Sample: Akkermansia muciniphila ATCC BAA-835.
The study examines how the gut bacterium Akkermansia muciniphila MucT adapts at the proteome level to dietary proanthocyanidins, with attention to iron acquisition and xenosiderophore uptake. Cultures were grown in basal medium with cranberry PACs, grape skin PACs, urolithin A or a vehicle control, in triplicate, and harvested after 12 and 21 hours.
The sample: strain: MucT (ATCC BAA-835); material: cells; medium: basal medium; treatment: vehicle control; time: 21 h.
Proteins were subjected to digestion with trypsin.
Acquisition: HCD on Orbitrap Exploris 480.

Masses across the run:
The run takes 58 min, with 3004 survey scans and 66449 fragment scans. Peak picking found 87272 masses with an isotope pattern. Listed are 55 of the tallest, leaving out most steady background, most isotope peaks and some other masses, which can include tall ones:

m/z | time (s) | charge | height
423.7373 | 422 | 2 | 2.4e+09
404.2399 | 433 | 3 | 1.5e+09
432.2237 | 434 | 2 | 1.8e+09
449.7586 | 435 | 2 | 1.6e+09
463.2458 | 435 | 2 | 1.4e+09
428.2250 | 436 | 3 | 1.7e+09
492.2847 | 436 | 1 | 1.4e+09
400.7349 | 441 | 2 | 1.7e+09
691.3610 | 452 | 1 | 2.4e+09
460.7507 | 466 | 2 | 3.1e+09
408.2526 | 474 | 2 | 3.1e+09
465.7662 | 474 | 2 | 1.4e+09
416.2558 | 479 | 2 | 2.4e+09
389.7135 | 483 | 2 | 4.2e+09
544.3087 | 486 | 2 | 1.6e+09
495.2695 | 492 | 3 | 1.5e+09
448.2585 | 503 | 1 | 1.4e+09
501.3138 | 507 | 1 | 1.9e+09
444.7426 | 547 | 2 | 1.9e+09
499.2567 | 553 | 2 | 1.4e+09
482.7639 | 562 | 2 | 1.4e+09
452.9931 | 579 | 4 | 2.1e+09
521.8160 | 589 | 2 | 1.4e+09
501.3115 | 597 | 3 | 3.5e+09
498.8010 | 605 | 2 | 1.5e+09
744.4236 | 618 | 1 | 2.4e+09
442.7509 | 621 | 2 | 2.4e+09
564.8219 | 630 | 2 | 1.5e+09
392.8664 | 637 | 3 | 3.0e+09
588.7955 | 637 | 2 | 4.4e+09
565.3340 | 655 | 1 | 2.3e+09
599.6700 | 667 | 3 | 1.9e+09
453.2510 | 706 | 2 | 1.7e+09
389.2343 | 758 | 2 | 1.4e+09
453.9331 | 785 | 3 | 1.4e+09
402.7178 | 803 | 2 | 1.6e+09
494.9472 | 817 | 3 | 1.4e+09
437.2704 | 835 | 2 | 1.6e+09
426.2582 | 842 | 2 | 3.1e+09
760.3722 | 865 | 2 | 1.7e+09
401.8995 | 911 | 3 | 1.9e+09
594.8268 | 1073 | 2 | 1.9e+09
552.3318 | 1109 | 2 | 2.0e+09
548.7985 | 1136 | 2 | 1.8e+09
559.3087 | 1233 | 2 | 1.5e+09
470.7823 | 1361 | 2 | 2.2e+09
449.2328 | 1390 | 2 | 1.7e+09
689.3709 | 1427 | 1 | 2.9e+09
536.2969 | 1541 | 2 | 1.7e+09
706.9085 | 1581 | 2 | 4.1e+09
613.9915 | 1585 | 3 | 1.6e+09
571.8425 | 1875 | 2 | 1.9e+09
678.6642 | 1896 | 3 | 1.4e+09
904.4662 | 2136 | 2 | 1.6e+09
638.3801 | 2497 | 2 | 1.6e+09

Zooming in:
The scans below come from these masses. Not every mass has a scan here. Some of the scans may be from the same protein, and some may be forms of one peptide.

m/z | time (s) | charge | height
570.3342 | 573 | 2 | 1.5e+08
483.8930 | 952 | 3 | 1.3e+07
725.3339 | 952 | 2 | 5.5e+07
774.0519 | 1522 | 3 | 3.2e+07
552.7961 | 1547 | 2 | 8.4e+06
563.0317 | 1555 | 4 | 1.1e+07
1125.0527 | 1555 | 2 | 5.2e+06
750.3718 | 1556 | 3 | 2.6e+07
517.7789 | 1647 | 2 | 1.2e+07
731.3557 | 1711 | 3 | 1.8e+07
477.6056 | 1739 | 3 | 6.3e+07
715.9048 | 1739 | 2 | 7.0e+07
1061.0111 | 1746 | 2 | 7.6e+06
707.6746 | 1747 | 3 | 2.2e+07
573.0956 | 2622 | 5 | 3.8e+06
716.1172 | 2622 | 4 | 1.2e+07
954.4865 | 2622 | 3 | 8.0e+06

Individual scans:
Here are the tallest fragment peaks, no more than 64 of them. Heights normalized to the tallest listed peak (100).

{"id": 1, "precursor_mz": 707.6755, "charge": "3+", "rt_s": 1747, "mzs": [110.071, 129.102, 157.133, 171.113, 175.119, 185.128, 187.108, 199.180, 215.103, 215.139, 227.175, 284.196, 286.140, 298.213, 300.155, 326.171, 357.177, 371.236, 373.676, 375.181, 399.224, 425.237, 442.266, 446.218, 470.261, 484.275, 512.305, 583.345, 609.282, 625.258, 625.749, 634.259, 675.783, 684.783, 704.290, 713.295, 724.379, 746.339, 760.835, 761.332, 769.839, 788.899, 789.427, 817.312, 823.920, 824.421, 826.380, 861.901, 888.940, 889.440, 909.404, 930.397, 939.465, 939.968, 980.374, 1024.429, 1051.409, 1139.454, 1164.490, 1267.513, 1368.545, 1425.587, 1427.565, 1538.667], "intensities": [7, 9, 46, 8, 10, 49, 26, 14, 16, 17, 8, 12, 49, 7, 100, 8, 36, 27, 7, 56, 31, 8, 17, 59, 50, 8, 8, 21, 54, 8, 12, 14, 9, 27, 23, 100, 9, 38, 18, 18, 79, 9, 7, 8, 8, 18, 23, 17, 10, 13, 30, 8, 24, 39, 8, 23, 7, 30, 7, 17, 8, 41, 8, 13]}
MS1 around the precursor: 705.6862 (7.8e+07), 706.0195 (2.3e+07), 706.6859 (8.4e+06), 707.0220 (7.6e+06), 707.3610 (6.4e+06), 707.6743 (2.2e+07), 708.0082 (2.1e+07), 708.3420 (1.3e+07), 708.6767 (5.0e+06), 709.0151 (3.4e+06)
Plausible peptides:
1. LADVAIIGTQDDYHYAPCR, confident
From: Oxidoreductase domain protein (Amuc_2166, B2UPU5)
Identified fragments: 110.071 -> imm H, 157.133 -> a2, 171.113 -> internal-VA, 175.119 -> y1, 185.128 -> b2, 187.108 -> internal-DV-CO, 199.180 -> internal-II-CO, 215.103 -> internal-DV, 227.175 -> internal-II, 284.196 -> internal-VAI, 286.140 -> internal-ADV, 298.213 -> internal-AII, 300.155 -> b3, 357.177 -> internal-ADVA, 373.676 -> y6++, 375.181 -> y3, 399.224 -> b4, 442.266 -> a5, 446.218 -> y4, 470.261 -> b5, 583.345 -> b6, 609.282 -> y5, 625.258 -> y10-H2O++, 625.749 -> y10-NH3++, 634.259 -> y10++, 675.783 -> y11-H2O++, 684.783 -> y11++, 704.290 -> y12-H2O++, 713.295 -> y12++, 746.339 -> y6, 760.835 -> y13-H2O++, 761.332 -> y13-NH3++, 769.839 -> y13++, 826.380 -> y14++, 861.901 -> y15++, 909.404 -> y7, 1024.429 -> y8, 1139.454 -> y9, 1267.513 -> y10, 1425.587 -> y12, 1538.667 -> y13

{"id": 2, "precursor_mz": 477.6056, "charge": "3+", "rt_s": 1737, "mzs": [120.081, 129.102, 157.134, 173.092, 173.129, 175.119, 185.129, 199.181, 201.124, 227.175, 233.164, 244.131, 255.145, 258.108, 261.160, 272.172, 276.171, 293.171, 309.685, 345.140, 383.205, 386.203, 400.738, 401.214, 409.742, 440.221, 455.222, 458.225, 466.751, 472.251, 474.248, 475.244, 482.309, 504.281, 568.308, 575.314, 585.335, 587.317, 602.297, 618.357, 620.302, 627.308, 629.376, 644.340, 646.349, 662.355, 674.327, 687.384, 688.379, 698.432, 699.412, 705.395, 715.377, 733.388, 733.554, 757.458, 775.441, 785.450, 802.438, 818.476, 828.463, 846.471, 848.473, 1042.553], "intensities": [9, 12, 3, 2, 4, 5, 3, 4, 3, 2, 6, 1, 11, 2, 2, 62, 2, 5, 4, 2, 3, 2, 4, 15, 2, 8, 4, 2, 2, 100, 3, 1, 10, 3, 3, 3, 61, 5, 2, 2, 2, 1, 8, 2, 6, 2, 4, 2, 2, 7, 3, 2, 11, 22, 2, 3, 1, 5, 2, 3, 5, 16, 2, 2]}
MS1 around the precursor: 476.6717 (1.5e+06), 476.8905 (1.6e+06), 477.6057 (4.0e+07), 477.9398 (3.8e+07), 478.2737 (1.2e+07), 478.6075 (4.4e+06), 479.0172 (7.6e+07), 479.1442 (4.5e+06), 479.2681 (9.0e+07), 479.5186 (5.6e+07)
Plausible peptides:
1. LFKDAASLLAEPR, confident
From: Oxidoreductase domain protein (Amuc_2166, B2UPU5)
Identified fragments: 120.081 -> imm F, 157.134 -> internal-LA-CO, 173.129 -> internal-SL-CO, 175.119 -> y1, 185.129 -> internal-LA, 199.181 -> internal-LL-CO, 201.124 -> internal-SL, 227.175 -> internal-LL, 233.164 -> a2, 244.131 -> b4-NH3++, 255.145 -> y2-NH3, 258.108 -> internal-DAA, 261.160 -> b2, 272.172 -> y2, 276.171 -> internal-FK, 293.171 -> y5++, 345.140 -> internal-DAAS, 383.205 -> y3-H2O, 386.203 -> internal-KDAA, 401.214 -> y3, 455.222 -> y4-NH3, 472.251 -> y4, 504.281 -> b4, 568.308 -> y5-NH3, 575.314 -> b5, 585.335 -> y5, 705.395 -> a7, 715.377 -> b7-H2O, 733.388 -> b7, 785.450 -> y7, 818.476 -> a8, 828.463 -> b8-H2O, 846.471 -> b8, 1042.553 -> y10
Further peaks fit a co-eluting peptide: RAPDFSKFPRLP/3 at m/z 477.60, with 440.221 -> b4, 482.309 -> y4, 629.376 -> y5, 674.327 -> b6

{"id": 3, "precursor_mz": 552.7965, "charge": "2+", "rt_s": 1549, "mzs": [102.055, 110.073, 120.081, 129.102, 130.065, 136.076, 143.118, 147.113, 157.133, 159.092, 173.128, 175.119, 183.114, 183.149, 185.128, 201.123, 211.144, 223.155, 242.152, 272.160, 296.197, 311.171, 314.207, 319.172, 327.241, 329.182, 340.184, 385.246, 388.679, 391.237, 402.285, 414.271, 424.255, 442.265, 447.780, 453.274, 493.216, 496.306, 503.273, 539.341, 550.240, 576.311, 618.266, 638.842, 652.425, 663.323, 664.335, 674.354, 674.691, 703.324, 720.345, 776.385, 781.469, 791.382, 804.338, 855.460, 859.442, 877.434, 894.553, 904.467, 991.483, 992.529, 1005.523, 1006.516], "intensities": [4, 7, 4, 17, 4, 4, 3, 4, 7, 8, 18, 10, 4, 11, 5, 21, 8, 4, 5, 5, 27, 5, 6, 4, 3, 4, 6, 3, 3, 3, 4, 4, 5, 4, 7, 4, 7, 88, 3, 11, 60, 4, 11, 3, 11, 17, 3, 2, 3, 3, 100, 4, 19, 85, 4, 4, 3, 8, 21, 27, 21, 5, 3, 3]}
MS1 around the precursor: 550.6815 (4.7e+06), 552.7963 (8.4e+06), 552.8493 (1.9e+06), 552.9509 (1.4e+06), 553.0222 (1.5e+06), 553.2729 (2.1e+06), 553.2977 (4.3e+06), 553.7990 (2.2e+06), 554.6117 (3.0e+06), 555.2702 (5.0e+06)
Plausible peptides:
1. LSLAGIGC[+71.0371]GSR, fairly confident
From: Oxidoreductase domain protein (Amuc_2166, B2UPU5)
Identified fragments: 157.133 -> internal-LA-CO, 173.128 -> a2, 175.119 -> y1, 183.114 -> b2-H2O, 185.128 -> internal-LA, 201.123 -> b2, 272.160 -> internal-SLA, 296.197 -> b3-H2O, 314.207 -> b3, 319.172 -> y3, 329.182 -> internal-SLAG, 385.246 -> b4, 414.271 -> a5, 424.255 -> b5-H2O, 442.265 -> b5, 493.216 -> y4, 550.240 -> y5, 663.323 -> y6, 703.324 -> y7-NH3, 720.345 -> y7, 791.382 -> y8, 904.467 -> y9

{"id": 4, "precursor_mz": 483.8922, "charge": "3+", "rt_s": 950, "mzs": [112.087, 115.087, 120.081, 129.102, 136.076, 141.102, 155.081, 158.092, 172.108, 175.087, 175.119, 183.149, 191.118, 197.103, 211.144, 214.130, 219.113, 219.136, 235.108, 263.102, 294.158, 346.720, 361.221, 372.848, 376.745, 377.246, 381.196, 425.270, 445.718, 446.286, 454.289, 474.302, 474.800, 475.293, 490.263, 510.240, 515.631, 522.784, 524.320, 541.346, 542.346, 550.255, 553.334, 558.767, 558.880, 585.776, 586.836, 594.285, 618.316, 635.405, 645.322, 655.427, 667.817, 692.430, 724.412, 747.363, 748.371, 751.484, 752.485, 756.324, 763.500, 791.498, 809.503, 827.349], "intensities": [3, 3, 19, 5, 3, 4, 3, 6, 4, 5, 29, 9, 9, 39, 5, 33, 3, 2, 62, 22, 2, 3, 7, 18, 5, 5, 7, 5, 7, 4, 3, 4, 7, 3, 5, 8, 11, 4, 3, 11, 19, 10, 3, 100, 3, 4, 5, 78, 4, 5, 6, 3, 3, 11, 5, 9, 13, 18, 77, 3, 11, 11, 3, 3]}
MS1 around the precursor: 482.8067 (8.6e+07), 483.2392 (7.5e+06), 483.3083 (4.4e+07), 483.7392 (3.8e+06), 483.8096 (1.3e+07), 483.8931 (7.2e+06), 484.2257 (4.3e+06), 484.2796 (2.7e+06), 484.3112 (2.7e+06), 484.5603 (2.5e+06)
Plausible peptides:
1. DFAPEEERDSVR, confident
From: Oxidoreductase domain protein (Amuc_2166, B2UPU5)
Identified fragments: 112.087 -> imm R-NH3, 120.081 -> imm F, 158.092 -> y1-NH3, 172.108 -> y3-H2O++, 175.119 -> y1, 191.118 -> internal-FA-CO, 219.113 -> internal-FA, 235.108 -> a2, 263.102 -> b2, 361.221 -> y3, 372.848 -> y9+++, 381.196 -> y6++, 445.718 -> y7++, 510.240 -> y8++, 550.255 -> y9-NH3++, 558.767 -> y9++, 585.776 -> y10-NH3++, 594.285 -> y10++, 667.817 -> y11++

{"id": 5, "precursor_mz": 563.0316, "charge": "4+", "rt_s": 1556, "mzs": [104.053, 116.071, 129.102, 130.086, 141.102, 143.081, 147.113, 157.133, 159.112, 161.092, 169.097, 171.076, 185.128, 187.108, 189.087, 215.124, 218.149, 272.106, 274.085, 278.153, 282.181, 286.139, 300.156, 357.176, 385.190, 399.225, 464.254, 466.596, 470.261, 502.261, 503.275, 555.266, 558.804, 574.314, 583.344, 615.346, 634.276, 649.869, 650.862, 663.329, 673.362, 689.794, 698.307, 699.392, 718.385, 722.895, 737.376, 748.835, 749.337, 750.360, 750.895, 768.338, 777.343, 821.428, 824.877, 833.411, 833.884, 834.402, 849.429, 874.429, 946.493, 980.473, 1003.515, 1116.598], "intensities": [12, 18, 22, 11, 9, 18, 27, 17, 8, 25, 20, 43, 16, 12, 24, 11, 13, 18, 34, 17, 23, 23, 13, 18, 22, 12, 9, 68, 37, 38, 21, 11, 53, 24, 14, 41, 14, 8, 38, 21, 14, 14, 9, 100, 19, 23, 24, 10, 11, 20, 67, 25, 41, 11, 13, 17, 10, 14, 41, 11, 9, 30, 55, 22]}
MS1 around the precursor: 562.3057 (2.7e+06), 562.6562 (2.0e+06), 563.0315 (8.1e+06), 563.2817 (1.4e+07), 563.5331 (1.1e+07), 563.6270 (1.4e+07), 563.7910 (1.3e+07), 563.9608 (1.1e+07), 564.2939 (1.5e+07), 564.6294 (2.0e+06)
Against scan 1, the neutral mass is about 128.09 Da heavier. Recurring here: scan 1's b2, b3, b4, b5 and b6. Moved by the same mass, divided by the ion's charge: that scan's y3 to 503.275 (y4 here), y4 to 574.314 (y5 here), y5 to 737.376 (y6 here), y6 to 874.429 (y7 here), y10++ to 698.307 (y11++ here).
Plausible peptides:
1. LADVAIIGTQDDYHYAPCRK, confident
From: Oxidoreductase domain protein (Amuc_2166, B2UPU5)
Identified fragments: 129.102 -> y1-H2O, 130.086 -> y1-NH3, 147.113 -> y1, 157.133 -> a2, 185.128 -> b2, 272.106 -> internal-APC, 286.139 -> internal-ADV, 300.156 -> b3, 357.176 -> internal-ADVA, 399.225 -> b4, 470.261 -> b5, 503.275 -> y4, 574.314 -> y5, 583.344 -> b6, 634.276 -> y10++, 689.794 -> y11-NH3++, 698.307 -> y11++, 737.376 -> y6, 748.835 -> y12++, 749.337 -> y12++ M+1, 768.338 -> y13-H2O++, 777.343 -> y13++, 824.877 -> y14-H2O++, 833.884 -> y14++, 874.429 -> y7

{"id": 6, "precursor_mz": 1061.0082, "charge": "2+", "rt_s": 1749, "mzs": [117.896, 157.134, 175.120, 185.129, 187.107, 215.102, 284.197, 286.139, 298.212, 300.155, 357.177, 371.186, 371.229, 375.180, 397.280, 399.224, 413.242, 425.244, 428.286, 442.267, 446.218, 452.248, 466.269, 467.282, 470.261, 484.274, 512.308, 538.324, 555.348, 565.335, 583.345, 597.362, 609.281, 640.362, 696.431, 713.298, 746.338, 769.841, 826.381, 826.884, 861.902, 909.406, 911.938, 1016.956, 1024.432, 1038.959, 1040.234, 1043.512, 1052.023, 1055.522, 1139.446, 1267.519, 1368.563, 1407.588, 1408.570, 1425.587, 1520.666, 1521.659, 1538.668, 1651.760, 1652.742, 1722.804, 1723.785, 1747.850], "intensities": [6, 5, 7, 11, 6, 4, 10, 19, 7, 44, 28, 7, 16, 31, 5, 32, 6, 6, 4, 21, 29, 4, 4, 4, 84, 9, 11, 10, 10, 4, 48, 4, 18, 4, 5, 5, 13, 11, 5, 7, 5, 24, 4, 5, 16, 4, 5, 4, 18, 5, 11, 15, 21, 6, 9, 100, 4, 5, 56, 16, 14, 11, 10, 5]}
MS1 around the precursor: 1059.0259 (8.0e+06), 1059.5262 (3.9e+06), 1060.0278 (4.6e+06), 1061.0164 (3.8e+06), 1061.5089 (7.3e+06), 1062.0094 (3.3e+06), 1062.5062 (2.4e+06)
Same neutral mass as scan 1, in a different charge state and at about the same time. Recurring here: scan 1's y8, y10, y12, y12++, y13, y13++, y14++ and y15++.
Plausible peptides:
1. LADVAIIGTQDDYHYAPCR, confident
From: Oxidoreductase domain protein (Amuc_2166, B2UPU5)
Identified fragments: 157.134 -> a2, 175.120 -> y1, 185.129 -> b2, 187.107 -> internal-DV-CO, 215.102 -> internal-DV, 284.197 -> internal-VAI, 286.139 -> internal-ADV, 298.212 -> internal-AII, 300.155 -> b3, 357.177 -> internal-ADVA, 371.229 -> a4, 375.180 -> y3, 397.280 -> internal-VAII, 399.224 -> b4, 442.267 -> a5, 446.218 -> y4, 452.248 -> b5-H2O, 470.261 -> b5, 555.348 -> a6, 565.335 -> b6-H2O, 583.345 -> b6, 609.281 -> y5, 696.431 -> b7, 713.298 -> y12++, 746.338 -> y6, 769.841 -> y13++, 826.381 -> y14++, 826.884 -> y14++ M+1, 861.902 -> y15++, 909.406 -> y7, 1024.432 -> y8, 1267.519 -> y10, 1368.563 -> y11, 1407.588 -> y12-H2O, 1408.570 -> y12-NH3, 1425.587 -> y12, 1520.666 -> y13-H2O, 1521.659 -> y13-NH3, 1538.668 -> y13, 1651.760 -> y14, 1722.804 -> y15

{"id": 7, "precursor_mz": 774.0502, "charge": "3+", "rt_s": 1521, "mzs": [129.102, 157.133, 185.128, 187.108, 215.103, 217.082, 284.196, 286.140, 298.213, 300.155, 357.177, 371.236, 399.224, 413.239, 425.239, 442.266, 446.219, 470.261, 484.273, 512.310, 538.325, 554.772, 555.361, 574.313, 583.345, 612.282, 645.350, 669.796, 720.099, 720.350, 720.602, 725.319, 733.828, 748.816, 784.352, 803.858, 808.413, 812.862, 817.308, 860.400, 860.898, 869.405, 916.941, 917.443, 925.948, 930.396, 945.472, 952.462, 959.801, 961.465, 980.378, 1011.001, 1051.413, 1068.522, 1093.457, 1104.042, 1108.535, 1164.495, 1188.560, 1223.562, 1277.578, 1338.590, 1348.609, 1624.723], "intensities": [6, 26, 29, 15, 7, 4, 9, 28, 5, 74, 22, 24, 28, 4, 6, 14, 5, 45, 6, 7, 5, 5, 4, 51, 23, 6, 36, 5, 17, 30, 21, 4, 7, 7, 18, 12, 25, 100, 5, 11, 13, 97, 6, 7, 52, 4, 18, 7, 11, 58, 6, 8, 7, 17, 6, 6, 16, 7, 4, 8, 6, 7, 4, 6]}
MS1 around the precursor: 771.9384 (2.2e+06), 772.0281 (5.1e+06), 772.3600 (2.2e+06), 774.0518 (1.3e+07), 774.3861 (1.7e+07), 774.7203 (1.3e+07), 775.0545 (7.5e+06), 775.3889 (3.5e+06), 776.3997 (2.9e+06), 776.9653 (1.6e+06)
Relative to scan 5, this peptide measures about 71.03 Da heavier. The peaks in common include that scan's b2, b3, b4, b5 and b6. Moved by the same mass, divided by the ion's charge: that scan's y4 to 574.313, y5 to 645.350, y6 to 808.413, y7 to 945.472, y10++ to 669.796.
Plausible peptides:
1. LADVAIIGTQDDYHYAPC[+71.0371]RK, leaning
From: Oxidoreductase domain protein (Amuc_2166, B2UPU5), if the peptide is right
Identified fragments: 129.102 -> y1-H2O, 157.133 -> a2, 185.128 -> b2, 187.108 -> internal-DV-CO, 215.103 -> internal-DV, 284.196 -> internal-VAI, 286.140 -> internal-ADV, 298.213 -> internal-AII, 300.155 -> b3, 357.177 -> internal-ADVA, 399.224 -> b4, 442.266 -> a5, 470.261 -> b5, 554.772 -> y8++, 574.313 -> y4, 583.345 -> b6, 612.282 -> y9++, 645.350 -> y5, 669.796 -> y10++, 725.319 -> y11-NH3++, 733.828 -> y11++, 784.352 -> y12++, 803.858 -> y13-H2O++, 808.413 -> y6, 812.862 -> y13++, 860.400 -> y14-H2O++, 860.898 -> y14-NH3++, 869.405 -> y14++, 916.941 -> y15-H2O++, 917.443 -> y15-H2O++ M+1, 925.948 -> y15++, 945.472 -> y7, 952.462 -> y16-H2O++, 961.465 -> y16++, 1011.001 -> y17++, 1068.522 -> y18++, 1108.535 -> y8, 1223.562 -> y9, 1338.590 -> y10, 1624.723 -> y13

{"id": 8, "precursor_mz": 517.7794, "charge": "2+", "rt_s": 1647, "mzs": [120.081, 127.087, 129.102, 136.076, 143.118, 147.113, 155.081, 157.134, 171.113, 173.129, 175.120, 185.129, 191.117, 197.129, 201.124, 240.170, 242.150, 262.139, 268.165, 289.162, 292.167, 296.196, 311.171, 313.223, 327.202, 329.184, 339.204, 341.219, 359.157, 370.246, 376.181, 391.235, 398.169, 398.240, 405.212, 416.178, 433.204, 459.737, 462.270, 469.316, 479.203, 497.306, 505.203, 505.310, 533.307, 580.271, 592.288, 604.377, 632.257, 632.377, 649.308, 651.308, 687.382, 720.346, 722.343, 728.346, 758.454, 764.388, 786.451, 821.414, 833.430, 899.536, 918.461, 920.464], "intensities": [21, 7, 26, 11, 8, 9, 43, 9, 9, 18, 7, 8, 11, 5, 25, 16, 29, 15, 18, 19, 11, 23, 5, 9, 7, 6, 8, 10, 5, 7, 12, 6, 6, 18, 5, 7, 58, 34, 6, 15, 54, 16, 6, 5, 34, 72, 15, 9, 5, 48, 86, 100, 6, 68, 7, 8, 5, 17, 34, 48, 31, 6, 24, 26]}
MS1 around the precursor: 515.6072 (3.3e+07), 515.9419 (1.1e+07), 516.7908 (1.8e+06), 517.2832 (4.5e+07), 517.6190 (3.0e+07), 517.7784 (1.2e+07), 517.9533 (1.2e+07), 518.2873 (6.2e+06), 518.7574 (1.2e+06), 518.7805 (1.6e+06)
Plausible peptides:
1. LSLAGIGCGSR selected as M+1, confident
From: Oxidoreductase domain protein (Amuc_2166, B2UPU5)
Identified fragments: 173.129 -> a2, 175.120 -> y1, 201.124 -> b2, 242.150 -> internal-LAG, 296.196 -> b3-H2O, 329.184 -> internal-SLAG, 479.203 -> y5, 592.288 -> y6, 649.308 -> y7, 720.346 -> y8, 833.430 -> y9, 920.464 -> y10

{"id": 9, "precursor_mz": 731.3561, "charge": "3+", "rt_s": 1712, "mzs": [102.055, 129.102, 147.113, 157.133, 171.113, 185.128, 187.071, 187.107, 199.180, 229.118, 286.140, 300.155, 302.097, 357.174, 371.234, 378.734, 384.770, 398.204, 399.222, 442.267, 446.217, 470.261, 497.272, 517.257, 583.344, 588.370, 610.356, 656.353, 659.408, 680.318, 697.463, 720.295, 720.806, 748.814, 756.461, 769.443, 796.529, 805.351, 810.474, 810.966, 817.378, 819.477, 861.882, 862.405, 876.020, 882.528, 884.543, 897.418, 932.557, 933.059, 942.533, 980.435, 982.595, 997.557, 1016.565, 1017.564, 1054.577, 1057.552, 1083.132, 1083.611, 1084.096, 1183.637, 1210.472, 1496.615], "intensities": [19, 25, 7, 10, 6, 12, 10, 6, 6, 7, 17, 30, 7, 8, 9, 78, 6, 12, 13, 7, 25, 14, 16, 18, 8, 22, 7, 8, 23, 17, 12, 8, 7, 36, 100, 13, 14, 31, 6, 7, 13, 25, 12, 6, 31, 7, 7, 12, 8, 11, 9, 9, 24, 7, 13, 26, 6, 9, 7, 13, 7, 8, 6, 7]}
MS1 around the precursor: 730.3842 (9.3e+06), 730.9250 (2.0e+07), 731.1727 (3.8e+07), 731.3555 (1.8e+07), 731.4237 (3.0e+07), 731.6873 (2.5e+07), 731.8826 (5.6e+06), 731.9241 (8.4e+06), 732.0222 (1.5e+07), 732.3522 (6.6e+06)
Relative to scan 1, the neutral mass is about 71.04 Da heavier. The peaks in common include that scan's b2, b3, b4, b5 and b6. Shifted by that mass: that scan's y3 to 446.217, y4 to 517.257, y5 to 680.318, y6 to 817.378, y7 to 980.435.
Plausible peptides:
1. LADVAIIGTQDDYHYAPC[+71.0371]R, leaning
From: Oxidoreductase domain protein (Amuc_2166, B2UPU5), if the peptide is right
Identified fragments: 157.133 -> a2, 185.128 -> b2, 286.140 -> internal-ADV, 300.155 -> b3, 357.174 -> internal-ADVA, 399.222 -> b4, 442.267 -> a5, 446.217 -> y3, 470.261 -> b5, 517.257 -> y4, 583.344 -> b6, 680.318 -> y5, 720.295 -> y11++, 748.814 -> y12++, 805.351 -> y13++, 817.378 -> y6, 897.418 -> y15++, 980.435 -> y7, 1496.615 -> y12

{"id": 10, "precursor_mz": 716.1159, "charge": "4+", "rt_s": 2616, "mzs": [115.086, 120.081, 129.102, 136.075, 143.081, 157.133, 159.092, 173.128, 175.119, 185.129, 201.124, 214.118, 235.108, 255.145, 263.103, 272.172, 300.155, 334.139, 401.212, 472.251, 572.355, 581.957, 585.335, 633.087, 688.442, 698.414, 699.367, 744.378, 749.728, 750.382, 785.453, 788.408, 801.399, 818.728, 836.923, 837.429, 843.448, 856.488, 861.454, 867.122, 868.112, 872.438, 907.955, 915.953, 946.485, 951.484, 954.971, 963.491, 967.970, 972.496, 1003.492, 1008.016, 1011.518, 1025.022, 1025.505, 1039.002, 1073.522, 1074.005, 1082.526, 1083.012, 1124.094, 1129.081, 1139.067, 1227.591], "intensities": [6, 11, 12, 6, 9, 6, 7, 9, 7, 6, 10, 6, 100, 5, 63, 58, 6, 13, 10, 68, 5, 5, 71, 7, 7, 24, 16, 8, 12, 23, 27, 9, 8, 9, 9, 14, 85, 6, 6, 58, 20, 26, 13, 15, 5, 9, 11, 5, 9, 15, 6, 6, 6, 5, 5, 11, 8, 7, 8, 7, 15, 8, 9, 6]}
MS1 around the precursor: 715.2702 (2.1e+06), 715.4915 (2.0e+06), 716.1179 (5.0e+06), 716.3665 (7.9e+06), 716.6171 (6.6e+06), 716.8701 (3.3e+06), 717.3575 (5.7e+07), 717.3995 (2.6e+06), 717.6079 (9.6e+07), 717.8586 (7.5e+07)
Compared with scan 4, this peptide measures about 1411.78 Da heavier. The peaks in common include that scan's b2 and y1. Shifted by that mass, divided by the ion's charge: that scan's y9+++ to 843.448 (y22+++ here).
Plausible peptides:
1. DFAPEEERDSVRLFKDAASLLAEPR, fairly confident
From: Oxidoreductase domain protein (Amuc_2166, B2UPU5)
Identified fragments: 115.086 -> internal-AA-CO, 120.081 -> imm F, 143.081 -> internal-AA, 157.133 -> internal-LA-CO, 173.128 -> internal-SL-CO, 175.119 -> y1, 185.129 -> internal-LA, 201.124 -> internal-SL, 235.108 -> a2, 255.145 -> y2-NH3, 263.103 -> b2, 272.172 -> y2, 334.139 -> b3, 401.212 -> y3, 472.251 -> y4, 585.335 -> y5, 698.414 -> y6, 785.453 -> y7, 843.448 -> y22+++, 856.488 -> y8, 867.122 -> y23+++, 967.970 -> b16++, 1003.492 -> b17++, 1039.002 -> b18++, 1073.522 -> b19-H2O++, 1074.005 -> b19-NH3++, 1082.526 -> b19++, 1139.067 -> b20++

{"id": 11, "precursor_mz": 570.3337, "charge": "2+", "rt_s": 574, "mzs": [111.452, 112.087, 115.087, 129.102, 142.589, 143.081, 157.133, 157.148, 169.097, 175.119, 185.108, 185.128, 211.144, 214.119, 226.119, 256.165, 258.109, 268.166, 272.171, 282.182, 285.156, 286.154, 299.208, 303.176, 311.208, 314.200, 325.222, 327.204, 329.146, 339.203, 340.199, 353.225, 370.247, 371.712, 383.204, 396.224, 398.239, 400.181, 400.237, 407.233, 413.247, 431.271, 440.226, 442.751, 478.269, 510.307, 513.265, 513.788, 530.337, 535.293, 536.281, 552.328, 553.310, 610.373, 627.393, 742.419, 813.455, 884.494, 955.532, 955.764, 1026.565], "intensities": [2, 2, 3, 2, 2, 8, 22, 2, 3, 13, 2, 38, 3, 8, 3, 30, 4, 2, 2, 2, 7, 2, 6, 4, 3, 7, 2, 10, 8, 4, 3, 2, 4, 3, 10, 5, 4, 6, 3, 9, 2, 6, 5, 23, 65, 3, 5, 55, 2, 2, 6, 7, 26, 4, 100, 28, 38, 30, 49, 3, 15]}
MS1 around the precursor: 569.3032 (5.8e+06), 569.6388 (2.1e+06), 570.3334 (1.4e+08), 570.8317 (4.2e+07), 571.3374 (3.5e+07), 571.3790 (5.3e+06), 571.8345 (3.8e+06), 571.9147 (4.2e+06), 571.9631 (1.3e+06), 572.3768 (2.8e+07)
Plausible peptides:
1. IAAAADPVKQR, confident
From: Oxidoreductase domain protein (Amuc_2166, B2UPU5)
Identified fragments: 112.087 -> imm R-NH3, 115.087 -> internal-AA-CO, 143.081 -> internal-AA, 157.133 -> a2, 175.119 -> y1, 185.128 -> b2, 214.119 -> internal-AAA, 256.165 -> b3, 258.109 -> internal-AAD, 285.156 -> internal-AAAA, 286.154 -> y2-NH3, 299.208 -> a4, 303.176 -> y2, 314.200 -> y5++, 325.222 -> internal-PVK, 327.204 -> b4, 329.146 -> internal-AAAD, 370.247 -> a5, 371.712 -> y6++, 398.239 -> b5, 407.233 -> y7++, 431.271 -> y3, 442.751 -> y8++, 478.269 -> y9++, 513.265 -> b6, 513.788 -> y10++, 530.337 -> y4, 627.393 -> y5, 742.419 -> y6, 813.455 -> y7, 884.494 -> y8, 955.532 -> y9, 1026.565 -> y10

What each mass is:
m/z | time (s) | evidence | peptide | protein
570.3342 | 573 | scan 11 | IAAAADPVKQR | Oxidoreductase domain protein (B2UPU5)
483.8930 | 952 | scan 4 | DFAPEEERDSVR | Oxidoreductase domain protein (B2UPU5)
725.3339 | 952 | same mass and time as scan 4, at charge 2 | DFAPEEERDSVR | Oxidoreductase domain protein (B2UPU5)
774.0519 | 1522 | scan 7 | LADVAIIGTQDDYHYAPC[+71.0371]RK (uncertain) | Oxidoreductase domain protein (B2UPU5), if the peptide is right
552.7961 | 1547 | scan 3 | LSLAGIGC[+71.0371]GSR | Oxidoreductase domain protein (B2UPU5)
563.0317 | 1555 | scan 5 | LADVAIIGTQDDYHYAPCRK | Oxidoreductase domain protein (B2UPU5)
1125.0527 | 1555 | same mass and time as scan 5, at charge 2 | LADVAIIGTQDDYHYAPCRK | Oxidoreductase domain protein (B2UPU5)
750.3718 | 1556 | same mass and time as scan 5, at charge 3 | LADVAIIGTQDDYHYAPCRK | Oxidoreductase domain protein (B2UPU5)
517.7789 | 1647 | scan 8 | LSLAGIGCGSR selected as M+1 | Oxidoreductase domain protein (B2UPU5)
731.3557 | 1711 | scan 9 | LADVAIIGTQDDYHYAPC[+71.0371]R (uncertain) | Oxidoreductase domain protein (B2UPU5), if the peptide is right
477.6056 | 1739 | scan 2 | LFKDAASLLAEPR | Oxidoreductase domain protein (B2UPU5)
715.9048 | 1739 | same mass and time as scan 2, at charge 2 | LFKDAASLLAEPR | Oxidoreductase domain protein (B2UPU5)
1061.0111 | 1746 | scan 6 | LADVAIIGTQDDYHYAPCR | Oxidoreductase domain protein (B2UPU5)
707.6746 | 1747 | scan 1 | LADVAIIGTQDDYHYAPCR | Oxidoreductase domain protein (B2UPU5)
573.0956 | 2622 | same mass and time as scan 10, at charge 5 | DFAPEEERDSVRLFKDAASLLAEPR | Oxidoreductase domain protein (B2UPU5)
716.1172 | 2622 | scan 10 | DFAPEEERDSVRLFKDAASLLAEPR | Oxidoreductase domain protein (B2UPU5)
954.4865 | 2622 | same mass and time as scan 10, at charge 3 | DFAPEEERDSVRLFKDAASLLAEPR | Oxidoreductase domain protein (B2UPU5)

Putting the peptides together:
- Scans 1, 2, 3, 4, 5, 6, 8, 10 and 11: 7 peptides of Oxidoreductase domain protein (Amuc_2166, B2UPU5). These scans cover residues 7-17, 34-44 and 50-94 of its 440 residues. Scans 7 and 9 may belong here too.